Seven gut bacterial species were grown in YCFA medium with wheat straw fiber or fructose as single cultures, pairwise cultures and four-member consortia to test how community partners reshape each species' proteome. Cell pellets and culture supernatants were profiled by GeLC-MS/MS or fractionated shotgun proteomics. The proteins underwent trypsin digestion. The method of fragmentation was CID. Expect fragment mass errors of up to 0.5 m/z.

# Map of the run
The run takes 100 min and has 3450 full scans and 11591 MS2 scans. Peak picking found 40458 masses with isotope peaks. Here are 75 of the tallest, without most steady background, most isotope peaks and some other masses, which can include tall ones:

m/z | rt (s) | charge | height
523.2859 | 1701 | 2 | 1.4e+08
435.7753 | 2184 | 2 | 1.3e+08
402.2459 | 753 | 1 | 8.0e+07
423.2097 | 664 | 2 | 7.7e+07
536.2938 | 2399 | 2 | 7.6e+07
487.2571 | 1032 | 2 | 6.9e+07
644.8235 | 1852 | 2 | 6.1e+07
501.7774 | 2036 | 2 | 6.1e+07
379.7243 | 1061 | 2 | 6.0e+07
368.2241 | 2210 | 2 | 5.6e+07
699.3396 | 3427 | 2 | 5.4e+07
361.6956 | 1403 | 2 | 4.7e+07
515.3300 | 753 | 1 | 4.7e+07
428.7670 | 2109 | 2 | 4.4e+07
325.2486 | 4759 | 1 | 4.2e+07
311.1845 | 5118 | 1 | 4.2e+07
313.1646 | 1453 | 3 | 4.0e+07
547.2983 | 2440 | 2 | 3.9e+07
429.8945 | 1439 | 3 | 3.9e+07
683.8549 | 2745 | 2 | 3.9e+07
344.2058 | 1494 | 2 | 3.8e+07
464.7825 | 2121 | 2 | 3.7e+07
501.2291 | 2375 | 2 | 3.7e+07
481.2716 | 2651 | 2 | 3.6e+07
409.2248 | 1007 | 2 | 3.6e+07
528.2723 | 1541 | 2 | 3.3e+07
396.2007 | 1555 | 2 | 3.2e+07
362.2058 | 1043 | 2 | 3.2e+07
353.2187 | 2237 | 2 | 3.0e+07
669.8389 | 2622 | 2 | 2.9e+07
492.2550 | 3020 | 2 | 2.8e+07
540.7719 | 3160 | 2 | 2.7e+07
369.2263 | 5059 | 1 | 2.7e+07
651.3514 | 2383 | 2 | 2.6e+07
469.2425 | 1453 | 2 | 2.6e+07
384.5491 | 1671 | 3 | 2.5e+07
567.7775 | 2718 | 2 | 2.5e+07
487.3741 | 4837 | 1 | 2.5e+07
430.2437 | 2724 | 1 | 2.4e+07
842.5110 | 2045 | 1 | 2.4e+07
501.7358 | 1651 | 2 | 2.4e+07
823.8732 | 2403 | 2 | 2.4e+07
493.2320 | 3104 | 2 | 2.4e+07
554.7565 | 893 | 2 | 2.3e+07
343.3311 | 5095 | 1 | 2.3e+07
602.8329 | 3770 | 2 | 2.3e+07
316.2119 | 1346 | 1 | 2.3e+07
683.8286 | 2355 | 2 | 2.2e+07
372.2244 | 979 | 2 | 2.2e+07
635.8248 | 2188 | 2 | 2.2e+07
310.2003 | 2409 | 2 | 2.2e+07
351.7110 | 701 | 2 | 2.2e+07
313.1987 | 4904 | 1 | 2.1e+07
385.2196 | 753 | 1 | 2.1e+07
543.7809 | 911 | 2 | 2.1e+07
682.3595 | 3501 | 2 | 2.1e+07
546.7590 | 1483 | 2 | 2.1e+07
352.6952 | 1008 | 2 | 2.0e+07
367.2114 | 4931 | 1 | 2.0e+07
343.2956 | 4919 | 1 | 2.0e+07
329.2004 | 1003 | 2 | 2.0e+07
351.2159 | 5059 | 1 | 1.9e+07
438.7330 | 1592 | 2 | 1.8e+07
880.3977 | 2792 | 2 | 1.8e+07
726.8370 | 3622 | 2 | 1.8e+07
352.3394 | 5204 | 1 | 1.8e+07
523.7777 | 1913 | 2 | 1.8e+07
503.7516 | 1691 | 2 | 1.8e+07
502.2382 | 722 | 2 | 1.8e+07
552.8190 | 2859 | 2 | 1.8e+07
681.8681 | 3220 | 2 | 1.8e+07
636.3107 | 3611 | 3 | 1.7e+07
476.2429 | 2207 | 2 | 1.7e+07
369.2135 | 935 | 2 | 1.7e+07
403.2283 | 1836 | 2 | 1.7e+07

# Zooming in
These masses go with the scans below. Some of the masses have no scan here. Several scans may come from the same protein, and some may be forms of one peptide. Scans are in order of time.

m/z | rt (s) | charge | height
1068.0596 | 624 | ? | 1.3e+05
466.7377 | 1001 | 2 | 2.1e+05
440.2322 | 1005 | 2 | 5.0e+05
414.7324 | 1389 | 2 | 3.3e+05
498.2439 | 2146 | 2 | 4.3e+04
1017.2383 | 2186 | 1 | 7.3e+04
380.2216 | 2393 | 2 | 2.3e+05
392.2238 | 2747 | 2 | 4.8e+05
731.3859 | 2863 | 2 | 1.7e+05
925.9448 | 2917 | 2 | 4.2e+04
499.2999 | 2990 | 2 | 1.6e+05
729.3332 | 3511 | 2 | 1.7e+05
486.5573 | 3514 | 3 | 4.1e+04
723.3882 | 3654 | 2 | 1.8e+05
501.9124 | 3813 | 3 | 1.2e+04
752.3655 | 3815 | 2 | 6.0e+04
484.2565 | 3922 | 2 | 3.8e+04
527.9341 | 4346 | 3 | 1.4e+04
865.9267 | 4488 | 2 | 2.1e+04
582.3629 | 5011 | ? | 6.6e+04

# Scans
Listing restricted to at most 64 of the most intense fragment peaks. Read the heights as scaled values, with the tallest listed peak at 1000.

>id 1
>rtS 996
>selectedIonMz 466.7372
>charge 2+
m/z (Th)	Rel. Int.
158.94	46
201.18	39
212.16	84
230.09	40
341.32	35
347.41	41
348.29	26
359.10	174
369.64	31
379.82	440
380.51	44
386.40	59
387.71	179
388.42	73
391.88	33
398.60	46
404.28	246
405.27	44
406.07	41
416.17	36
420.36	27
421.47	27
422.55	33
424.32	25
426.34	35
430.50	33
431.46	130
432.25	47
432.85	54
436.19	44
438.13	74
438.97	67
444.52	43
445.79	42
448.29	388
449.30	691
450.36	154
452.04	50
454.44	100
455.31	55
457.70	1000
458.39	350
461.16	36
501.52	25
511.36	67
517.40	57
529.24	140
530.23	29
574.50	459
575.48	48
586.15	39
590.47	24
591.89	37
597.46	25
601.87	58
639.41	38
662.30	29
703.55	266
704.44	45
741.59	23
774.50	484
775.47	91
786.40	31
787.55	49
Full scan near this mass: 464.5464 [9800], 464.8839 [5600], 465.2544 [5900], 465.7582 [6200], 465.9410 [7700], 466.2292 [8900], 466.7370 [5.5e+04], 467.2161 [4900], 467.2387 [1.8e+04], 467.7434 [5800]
Assigned peaks: 347.41 is y3, 404.28 is y4, 517.40 is y5, 574.50 is y6, 703.55 is y7, 774.50 is y8, 387.71 is y8++, 431.46 is y9++, 230.09 is b3, 359.10 is b4, 416.17 is b5, 529.24 is b6, 786.40 is b9, 212.16 is b3-H2O, 341.32 is b4-H2O, 511.36 is b6-H2O, 639.41 is b8-H2O, 457.70 is precursor-H2O++, 405.27 is y4 isotope, 530.23 is b6 isotope, 575.48 is y6 isotope, 704.44 is y7 isotope, 775.47 is y8 isotope
Match: ASAEGIGAEK [firm]

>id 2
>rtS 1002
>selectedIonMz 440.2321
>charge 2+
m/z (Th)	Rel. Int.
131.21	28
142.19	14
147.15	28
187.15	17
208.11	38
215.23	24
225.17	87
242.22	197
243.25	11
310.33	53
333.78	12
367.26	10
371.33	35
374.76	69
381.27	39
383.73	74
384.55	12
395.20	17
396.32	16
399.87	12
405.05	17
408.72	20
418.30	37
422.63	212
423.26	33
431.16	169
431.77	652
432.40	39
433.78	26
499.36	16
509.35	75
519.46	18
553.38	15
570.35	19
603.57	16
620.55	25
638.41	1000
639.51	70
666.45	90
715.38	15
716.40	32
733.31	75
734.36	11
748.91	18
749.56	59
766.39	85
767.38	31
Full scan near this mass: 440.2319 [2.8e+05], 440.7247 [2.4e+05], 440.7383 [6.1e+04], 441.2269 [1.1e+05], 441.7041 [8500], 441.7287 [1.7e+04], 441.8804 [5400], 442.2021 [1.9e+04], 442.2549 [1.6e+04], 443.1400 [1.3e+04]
Assigned peaks: 147.15 is y1, 310.33 is y2, 381.27 is y3, 509.35 is y4, 638.41 is y5, 766.39 is y6, 383.73 is y6++, 242.22 is b2, 371.33 is b3, 499.36 is b4, 570.35 is b5, 733.31 is b6, 374.76 is y6-H2O++, 225.17 is b2-NH3, 716.40 is b6-NH3, 431.16 is precursor-H2O++, 639.51 is y5 isotope, 734.36 is b6 isotope, 767.38 is y6 isotope
Match: LQEQAYK [good]

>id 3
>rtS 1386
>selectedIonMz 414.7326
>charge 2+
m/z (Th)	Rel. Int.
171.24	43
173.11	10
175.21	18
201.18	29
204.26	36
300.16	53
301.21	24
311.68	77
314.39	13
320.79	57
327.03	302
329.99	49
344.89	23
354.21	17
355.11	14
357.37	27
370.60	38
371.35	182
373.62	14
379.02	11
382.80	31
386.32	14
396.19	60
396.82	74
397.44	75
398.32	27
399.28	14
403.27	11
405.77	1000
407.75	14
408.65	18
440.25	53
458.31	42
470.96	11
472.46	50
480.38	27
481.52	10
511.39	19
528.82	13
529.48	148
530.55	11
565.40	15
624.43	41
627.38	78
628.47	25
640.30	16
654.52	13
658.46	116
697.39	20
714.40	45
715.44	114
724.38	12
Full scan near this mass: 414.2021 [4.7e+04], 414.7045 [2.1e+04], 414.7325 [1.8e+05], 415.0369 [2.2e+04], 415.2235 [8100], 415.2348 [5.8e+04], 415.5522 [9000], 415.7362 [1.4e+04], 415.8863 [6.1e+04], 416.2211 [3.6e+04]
Assigned peaks: 371.35 is y3, 472.46 is y4, 529.48 is y5, 658.46 is y6, 715.44 is y7, 171.24 is b2, 300.16 is b3, 357.37 is b4, 458.31 is b5, 697.39 is y7-H2O, 440.25 is b5-H2O, 405.77 is precursor-H2O++, 530.55 is y5 isotope
Match: LGEGTPVR [firm]

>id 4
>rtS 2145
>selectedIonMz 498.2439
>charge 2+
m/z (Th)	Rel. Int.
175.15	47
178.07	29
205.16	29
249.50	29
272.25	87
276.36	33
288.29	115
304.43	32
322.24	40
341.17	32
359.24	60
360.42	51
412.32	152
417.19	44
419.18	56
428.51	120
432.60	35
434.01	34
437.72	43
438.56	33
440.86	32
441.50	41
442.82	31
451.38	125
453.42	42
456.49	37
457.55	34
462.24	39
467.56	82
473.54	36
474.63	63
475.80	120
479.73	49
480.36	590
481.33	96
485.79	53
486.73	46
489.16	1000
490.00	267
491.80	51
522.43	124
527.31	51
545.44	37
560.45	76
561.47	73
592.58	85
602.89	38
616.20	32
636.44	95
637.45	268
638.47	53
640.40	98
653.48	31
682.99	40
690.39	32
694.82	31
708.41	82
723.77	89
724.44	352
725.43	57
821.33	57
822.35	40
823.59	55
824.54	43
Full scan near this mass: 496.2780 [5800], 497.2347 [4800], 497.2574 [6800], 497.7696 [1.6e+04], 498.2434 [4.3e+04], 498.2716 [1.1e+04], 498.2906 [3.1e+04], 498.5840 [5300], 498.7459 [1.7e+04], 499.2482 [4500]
Assigned peaks: 175.15 is y1, 288.29 is y2, 451.38 is y3, 522.43 is y4, 637.45 is y5, 724.44 is y6, 823.59 is y7, 412.32 is y7++, 272.25 is b3, 359.24 is b4, 545.44 is b6, 708.41 is b7, 341.17 is b4-H2O, 527.31 is b6-H2O, 690.39 is b7-H2O, 489.16 is precursor-H2O++, 638.47 is y5 isotope, 725.43 is y6 isotope
Match: GDVSDAYIR [firm]

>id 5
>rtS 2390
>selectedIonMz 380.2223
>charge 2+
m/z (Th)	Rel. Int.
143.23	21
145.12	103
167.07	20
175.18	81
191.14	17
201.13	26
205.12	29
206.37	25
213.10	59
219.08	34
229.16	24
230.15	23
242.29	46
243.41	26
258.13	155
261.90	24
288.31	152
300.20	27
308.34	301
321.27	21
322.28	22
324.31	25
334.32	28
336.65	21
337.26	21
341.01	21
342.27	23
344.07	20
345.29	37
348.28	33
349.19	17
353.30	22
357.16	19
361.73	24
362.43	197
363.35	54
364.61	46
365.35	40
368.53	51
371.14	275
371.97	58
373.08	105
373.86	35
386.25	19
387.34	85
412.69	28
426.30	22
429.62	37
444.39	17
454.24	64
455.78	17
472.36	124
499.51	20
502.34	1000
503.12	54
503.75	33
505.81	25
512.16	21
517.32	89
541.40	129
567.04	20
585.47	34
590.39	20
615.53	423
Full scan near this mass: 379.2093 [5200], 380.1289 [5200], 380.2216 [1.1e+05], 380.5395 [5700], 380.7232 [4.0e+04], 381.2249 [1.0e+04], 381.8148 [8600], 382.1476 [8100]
Assigned peaks: 175.18 is y1, 288.31 is y2, 387.34 is y3, 502.34 is y4, 615.53 is y5, 308.34 is y5++, 145.12 is b2, 258.13 is b3, 373.08 is b4, 472.36 is b5, 585.47 is b6, 454.24 is b5-H2O, 371.14 is precursor-H2O++
Match: SGIDVLR [firm]

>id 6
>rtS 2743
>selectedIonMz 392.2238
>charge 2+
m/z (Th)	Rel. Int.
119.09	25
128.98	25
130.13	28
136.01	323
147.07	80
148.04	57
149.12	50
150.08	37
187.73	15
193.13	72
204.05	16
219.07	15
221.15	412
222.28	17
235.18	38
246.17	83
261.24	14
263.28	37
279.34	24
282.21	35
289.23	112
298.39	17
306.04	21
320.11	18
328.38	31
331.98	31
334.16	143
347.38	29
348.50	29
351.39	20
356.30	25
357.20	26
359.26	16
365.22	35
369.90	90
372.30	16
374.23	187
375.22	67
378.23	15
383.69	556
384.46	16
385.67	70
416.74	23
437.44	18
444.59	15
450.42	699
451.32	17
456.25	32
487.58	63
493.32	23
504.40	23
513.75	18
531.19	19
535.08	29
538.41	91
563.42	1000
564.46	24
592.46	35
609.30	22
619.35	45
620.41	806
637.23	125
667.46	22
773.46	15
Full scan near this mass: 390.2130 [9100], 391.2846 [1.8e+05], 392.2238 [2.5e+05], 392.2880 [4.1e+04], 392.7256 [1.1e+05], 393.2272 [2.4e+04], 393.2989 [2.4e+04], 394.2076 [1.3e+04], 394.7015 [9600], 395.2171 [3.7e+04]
Assigned peaks: 147.07 is y1, 246.17 is y2, 450.42 is y4, 563.42 is y5, 282.21 is y5++, 620.41 is y6, 221.15 is b2, 334.16 is b3, 538.41 is b5, 637.23 is b6, 130.13 is y1-NH3, 374.23 is b4-NH3, 619.35 is b6-H2O, 193.13 is a2, 451.32 is y4 isotope, 564.46 is y5 isotope
Match: YGLGFVK [fair]

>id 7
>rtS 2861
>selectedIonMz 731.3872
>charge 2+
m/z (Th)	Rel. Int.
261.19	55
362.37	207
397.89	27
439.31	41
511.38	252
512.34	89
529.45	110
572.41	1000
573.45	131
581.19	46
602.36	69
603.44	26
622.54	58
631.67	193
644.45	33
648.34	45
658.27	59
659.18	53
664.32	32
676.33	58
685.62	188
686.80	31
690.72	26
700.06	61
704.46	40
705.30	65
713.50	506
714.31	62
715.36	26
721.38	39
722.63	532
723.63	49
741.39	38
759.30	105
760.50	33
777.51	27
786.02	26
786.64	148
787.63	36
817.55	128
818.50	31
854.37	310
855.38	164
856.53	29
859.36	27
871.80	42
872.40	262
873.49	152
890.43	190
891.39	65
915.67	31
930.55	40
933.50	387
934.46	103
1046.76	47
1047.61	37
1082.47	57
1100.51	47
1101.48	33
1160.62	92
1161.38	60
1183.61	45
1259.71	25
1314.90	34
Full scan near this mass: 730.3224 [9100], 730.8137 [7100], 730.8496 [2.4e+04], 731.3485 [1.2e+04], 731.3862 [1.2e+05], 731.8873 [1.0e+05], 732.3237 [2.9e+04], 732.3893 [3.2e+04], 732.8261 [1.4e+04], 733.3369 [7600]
Assigned peaks: 261.19 is y3, 362.37 is y4, 572.41 is y6, 685.62 is y7, 786.64 is y8, 933.50 is y9, 1046.76 is y10, 1160.62 is y11, 631.67 is y12++, 529.45 is b5, 676.33 is b6, 777.51 is b7, 890.43 is b8, 1100.51 is b10, 915.67 is y9-H2O, 1314.90 is y13-H2O, 511.38 is b5-H2O, 759.30 is b7-H2O, 872.40 is b8-H2O, 1183.61 is b11-H2O, 648.34 is a6, 722.63 is precursor-H2O++, 573.45 is y6 isotope, 686.80 is y7 isotope, 787.63 is y8 isotope, 891.39 is b8 isotope, 934.46 is y9 isotope, 1047.61 is y10 isotope, 1101.48 is b10 isotope
Match: EATNIM[Oxidation]TLPITGGK [firm]

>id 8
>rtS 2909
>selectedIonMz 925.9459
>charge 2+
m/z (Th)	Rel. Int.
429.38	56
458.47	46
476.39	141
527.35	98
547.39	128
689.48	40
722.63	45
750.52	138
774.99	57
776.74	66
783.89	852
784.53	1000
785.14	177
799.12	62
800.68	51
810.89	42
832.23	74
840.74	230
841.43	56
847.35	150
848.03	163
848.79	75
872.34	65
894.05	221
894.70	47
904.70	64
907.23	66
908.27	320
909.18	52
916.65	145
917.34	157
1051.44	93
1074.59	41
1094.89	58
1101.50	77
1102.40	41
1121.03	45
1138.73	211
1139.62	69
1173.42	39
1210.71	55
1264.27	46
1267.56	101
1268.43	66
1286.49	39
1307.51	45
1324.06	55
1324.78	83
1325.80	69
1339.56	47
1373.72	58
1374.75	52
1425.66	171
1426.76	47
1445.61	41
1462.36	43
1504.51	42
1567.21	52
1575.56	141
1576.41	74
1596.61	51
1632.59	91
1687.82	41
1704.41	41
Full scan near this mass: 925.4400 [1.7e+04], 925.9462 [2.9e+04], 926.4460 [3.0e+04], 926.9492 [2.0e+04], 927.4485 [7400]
Assigned peaks: 476.39 is y4, 689.48 is y6, 847.35 is y8, 1051.44 is y10, 1138.73 is y11, 1267.56 is y12, 783.89 is y15++, 840.74 is y16++, 1074.59 is b11, 1632.59 is b16, 916.65 is precursor-H2O++, 917.34 is precursor-NH3++, 1139.62 is y11 isotope, 1268.43 is y12 isotope
Match: LGIPMAESGM[Oxidation]ASNVEEAK as its M+1 isotope [good]

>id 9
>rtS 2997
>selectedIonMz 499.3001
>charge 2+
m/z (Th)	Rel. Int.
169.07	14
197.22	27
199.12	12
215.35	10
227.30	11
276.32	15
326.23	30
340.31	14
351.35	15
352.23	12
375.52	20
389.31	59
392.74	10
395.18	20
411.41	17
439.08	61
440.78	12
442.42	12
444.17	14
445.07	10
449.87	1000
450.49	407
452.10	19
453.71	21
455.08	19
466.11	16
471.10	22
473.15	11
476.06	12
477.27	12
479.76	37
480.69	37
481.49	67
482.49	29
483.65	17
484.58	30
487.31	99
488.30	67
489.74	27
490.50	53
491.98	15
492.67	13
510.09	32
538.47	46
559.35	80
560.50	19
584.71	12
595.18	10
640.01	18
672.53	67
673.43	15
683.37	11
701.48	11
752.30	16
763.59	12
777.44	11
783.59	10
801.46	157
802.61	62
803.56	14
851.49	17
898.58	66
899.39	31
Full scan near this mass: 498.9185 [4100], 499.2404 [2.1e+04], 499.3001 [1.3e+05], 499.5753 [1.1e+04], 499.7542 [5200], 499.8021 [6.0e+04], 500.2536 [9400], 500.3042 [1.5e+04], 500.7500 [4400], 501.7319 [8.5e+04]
Assigned peaks: 389.31 is y3, 559.35 is y5, 672.53 is y6, 801.46 is y7, 898.58 is y8, 449.87 is y8++, 197.22 is b2, 326.23 is b3, 490.50 is precursor-H2O++, 560.50 is y5 isotope, 673.43 is y6 isotope, 802.61 is y7 isotope, 899.39 is y8 isotope
Match: VPEIAVLEK [firm]

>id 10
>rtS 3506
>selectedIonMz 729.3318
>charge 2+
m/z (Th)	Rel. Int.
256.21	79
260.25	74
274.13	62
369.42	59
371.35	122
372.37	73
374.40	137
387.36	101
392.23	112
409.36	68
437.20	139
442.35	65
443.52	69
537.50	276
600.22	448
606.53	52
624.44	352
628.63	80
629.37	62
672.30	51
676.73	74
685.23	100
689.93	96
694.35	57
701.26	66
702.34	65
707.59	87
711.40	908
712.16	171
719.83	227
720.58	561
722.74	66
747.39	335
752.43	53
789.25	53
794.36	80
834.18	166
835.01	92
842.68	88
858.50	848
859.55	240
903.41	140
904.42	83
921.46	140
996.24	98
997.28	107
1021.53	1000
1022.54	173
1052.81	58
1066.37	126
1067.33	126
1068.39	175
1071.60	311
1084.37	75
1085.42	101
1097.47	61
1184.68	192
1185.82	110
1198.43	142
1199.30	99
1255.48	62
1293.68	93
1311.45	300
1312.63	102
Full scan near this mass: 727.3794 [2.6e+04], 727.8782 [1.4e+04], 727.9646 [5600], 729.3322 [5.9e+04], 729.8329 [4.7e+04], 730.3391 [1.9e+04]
Assigned peaks: 260.25 is y2, 374.40 is y3, 537.50 is y4, 624.44 is y5, 711.40 is y6, 858.50 is y7, 1021.53 is y8, 1184.68 is y9, 1255.48 is y10, 628.63 is y10++, 274.13 is b3, 437.20 is b4, 600.22 is b5, 747.39 is b6, 834.18 is b7, 921.46 is b8, 1084.37 is b9, 1198.43 is b10, 1311.45 is b11, 606.53 is y5-H2O, 694.35 is y6-NH3, 256.21 is b3-H2O, 903.41 is b8-H2O, 1066.37 is b9-H2O, 1293.68 is b11-H2O, 409.36 is a4, 720.58 is precursor-H2O++, 835.01 is b7 isotope, 859.55 is y7 isotope, 904.42 is b8-H2O isotope, 1022.54 is y8 isotope, 1185.82 is y9 isotope, 1199.30 is b10 isotope, 1312.63 is b11 isotope
Match: DSAYYFSSYNIK [firm]

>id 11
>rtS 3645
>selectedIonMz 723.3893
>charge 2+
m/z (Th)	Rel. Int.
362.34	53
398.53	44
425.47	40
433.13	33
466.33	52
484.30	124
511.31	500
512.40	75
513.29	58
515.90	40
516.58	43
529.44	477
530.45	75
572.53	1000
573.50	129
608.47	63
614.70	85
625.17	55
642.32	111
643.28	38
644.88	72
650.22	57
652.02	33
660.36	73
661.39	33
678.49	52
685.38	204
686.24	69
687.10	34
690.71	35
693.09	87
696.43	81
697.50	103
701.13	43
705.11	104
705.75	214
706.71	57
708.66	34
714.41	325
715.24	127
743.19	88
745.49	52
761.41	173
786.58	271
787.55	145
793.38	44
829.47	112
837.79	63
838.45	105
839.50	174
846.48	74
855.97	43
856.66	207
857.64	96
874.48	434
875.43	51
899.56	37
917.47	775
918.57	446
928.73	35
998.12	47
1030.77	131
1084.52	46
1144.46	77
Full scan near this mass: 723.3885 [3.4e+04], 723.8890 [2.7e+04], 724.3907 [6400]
Against scan 7, this peptide measures about 16.00 Da lighter. Shared peaks include that scan's b5, y4, y6, y7 and y8. Moved by the same mass: scan 7's b6 to 660.36, b7 to 761.41, b8 to 874.48, b10 to 1084.52, y9 to 917.47.
Assigned peaks: 362.34 is y4, 572.53 is y6, 685.38 is y7, 786.58 is y8, 917.47 is y9, 1030.77 is y10, 515.90 is y10++, 529.44 is b5, 660.36 is b6, 761.41 is b7, 874.48 is b8, 1084.52 is b10, 899.56 is y9-H2O, 511.31 is b5-H2O, 642.32 is b6-H2O, 846.48 is a8, 714.41 is precursor-H2O++, 530.45 is b5 isotope, 573.50 is y6 isotope, 661.39 is b6 isotope, 686.24 is y7 isotope, 787.55 is y8 isotope, 875.43 is b8 isotope, 918.57 is y9 isotope
Match: EATNIMTLPITGGK [firm]

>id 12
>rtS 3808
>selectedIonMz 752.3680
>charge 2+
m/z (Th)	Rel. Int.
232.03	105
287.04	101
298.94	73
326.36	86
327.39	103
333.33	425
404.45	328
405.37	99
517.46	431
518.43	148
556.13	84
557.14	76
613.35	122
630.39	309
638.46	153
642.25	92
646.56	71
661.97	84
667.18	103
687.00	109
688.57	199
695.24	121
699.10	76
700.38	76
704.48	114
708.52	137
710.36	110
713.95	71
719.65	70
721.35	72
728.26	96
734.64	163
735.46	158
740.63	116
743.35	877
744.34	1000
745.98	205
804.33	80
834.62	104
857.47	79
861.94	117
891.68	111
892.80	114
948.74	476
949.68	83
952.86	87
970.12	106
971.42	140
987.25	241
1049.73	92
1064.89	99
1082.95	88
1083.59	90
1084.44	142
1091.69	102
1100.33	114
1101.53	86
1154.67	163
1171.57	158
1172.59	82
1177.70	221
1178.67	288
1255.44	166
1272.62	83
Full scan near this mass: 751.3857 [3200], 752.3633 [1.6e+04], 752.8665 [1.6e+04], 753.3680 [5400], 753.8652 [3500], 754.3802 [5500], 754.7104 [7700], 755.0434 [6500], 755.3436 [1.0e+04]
Assigned peaks: 232.03 is y2, 333.33 is y3, 404.45 is y4, 517.46 is y5, 630.39 is y6, 891.68 is y8, 948.74 is y9, 1177.70 is y11, 327.39 is b2, 556.13 is b4, 613.35 is b5, 1171.57 is b10, 1272.62 is b11, 857.47 is b7-NH3, 1083.59 is b9-NH3, 1154.67 is b10-NH3, 743.35 is precursor-H2O++, 405.37 is y4 isotope, 518.43 is y5 isotope, 949.68 is y9 isotope, 1172.59 is b10 isotope
Match: YYNDGFNILATGR [firm]

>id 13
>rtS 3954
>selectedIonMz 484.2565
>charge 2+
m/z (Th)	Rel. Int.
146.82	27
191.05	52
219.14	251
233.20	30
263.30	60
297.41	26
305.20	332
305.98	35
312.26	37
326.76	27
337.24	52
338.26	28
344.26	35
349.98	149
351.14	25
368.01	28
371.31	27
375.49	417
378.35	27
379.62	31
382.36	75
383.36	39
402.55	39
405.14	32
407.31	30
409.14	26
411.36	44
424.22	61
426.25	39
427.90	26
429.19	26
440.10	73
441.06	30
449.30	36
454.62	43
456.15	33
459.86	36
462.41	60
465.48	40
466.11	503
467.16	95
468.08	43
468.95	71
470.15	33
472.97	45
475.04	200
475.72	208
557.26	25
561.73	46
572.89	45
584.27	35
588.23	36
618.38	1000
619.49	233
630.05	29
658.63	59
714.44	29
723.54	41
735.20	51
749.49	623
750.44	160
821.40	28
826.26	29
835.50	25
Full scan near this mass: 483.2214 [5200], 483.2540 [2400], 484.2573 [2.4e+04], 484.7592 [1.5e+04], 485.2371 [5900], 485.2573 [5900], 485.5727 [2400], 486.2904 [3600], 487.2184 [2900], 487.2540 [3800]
Assigned peaks: none made
Match: no peptide assigned

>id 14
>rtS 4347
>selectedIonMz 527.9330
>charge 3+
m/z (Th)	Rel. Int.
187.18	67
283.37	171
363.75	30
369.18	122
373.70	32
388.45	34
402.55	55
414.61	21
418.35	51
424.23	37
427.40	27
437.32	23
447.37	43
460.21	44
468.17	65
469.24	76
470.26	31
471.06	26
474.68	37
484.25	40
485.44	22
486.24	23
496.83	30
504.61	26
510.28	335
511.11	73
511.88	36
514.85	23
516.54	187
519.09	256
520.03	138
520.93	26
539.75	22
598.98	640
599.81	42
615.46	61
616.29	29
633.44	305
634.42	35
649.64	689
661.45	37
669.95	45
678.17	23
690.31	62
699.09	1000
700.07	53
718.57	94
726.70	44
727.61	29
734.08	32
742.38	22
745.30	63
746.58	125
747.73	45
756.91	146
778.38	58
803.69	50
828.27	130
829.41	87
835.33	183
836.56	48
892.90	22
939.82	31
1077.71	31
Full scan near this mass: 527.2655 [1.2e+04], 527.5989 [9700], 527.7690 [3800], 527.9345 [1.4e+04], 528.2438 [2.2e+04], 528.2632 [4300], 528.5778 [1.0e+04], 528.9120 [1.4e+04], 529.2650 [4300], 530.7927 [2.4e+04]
Assigned peaks: 778.38 is y8, 835.33 is y9, 418.35 is y9++, 519.09 is b4, 460.21 is b8++, 633.44 is b12++, 718.57 is b14++
Match: ELYIVEGDSAMGAVK [tentative]; or DQIEEYGIEPFIK as its M+1 isotope [speculative]
More than one peptide fits the precursor and some of the fragments.

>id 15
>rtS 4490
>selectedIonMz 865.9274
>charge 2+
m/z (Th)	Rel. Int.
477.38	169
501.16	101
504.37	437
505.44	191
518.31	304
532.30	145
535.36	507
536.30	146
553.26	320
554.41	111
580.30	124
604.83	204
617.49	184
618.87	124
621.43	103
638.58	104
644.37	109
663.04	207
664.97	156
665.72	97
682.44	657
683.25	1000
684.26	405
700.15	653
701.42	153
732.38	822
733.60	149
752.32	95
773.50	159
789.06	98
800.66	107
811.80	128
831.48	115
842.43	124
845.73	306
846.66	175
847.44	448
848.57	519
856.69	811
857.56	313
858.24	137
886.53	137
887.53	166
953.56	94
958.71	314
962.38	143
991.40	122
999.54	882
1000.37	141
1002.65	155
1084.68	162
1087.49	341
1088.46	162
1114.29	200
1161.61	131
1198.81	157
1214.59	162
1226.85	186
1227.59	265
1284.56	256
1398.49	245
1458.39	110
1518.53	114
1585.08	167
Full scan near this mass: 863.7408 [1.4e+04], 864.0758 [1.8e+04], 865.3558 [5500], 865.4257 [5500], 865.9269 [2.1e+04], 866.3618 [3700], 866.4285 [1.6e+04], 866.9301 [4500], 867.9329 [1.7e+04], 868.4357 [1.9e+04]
Assigned peaks: 504.37 is y5, 617.49 is y6, 732.38 is y7, 845.73 is y8, 958.71 is y9, 1087.49 is y10, 664.97 is y12++, 644.37 is b6, 773.50 is b7, 886.53 is b8, 999.54 is b9, 1227.59 is b11, 1284.56 is b12, 1398.49 is b13, 856.69 is precursor-H2O++, 505.44 is y5 isotope, 846.66 is y8 isotope, 1000.37 is b9 isotope, 1088.46 is y10 isotope
Match: SDAELQELIDLGNDAK [firm]

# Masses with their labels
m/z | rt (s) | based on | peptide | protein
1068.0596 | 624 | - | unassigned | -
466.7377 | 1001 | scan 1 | ASAEGIGAEK | Carbamoyl-phosphate synthase large subunit (A0A1M5X469)
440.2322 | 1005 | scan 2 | LQEQAYK | Carbamoyl-phosphate synthase large subunit (A0A1M5X469)
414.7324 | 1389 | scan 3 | LGEGTPVR | Carbamoyl-phosphate synthase large subunit (A0A1M5X469)
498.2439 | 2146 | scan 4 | GDVSDAYIR | Carbamoyl-phosphate synthase large subunit (A0A1M5X469)
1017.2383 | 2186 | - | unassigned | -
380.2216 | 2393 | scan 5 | SGIDVLR | sigA
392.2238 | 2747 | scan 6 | YGLGFVK (uncertain) | Carbamoyl-phosphate synthase large subunit (A0A1M5X469), if the peptide is right
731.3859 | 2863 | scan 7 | EATNIM[Oxidation]TLPITGGK | Carbamoyl-phosphate synthase large subunit (A0A1M5X469)
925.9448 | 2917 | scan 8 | LGIPMAESGM[Oxidation]ASNVEEAK as its M+1 isotope | Carbamoyl-phosphate synthase large subunit (A0A1M5X469)
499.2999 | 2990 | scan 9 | VPEIAVLEK | Carbamoyl-phosphate synthase large subunit (A0A1M5X469)
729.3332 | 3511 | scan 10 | DSAYYFSSYNIK | Carbamoyl-phosphate synthase large subunit (A0A1M5X469)
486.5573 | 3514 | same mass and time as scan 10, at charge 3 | DSAYYFSSYNIK | Carbamoyl-phosphate synthase large subunit (A0A1M5X469)
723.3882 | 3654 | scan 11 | EATNIMTLPITGGK | Carbamoyl-phosphate synthase large subunit (A0A1M5X469)
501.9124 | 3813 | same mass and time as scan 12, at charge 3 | YYNDGFNILATGR | Carbamoyl-phosphate synthase large subunit (A0A1M5X469)
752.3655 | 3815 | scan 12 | YYNDGFNILATGR | Carbamoyl-phosphate synthase large subunit (A0A1M5X469)
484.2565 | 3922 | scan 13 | unassigned | -
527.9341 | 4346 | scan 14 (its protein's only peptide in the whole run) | ELYIVEGDSAMGAVK (only a guess) | DNA topoisomerase (ATP-hydrolyzing) (A0A329UE87), if the peptide is right (rests on one peptide)
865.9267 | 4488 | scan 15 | SDAELQELIDLGNDAK | sigA
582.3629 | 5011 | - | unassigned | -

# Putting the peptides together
- Scans 1, 2, 3, 4, 7, 8, 9, 10, 11 and 12: 9 peptides of Carbamoyl-phosphate synthase large subunit (SAMN02745229_01268, A0A1M5X469, Butyrivibrio fibrisolvens). These scans cover residues 263-269, 479-487, 532-543, 678-695, 857-870, 960-972, 1018-1026 and 1045-1062 of its 1073 residues. Scan 6 may belong here too.
- Scans 5 and 15: 2 peptides of RNA polymerase sigma factor SigA (sigA, A0A1M5YIN6, Butyrivibrio fibrisolvens). These scans cover residues 222-228 and 327-342 of its 578 residues.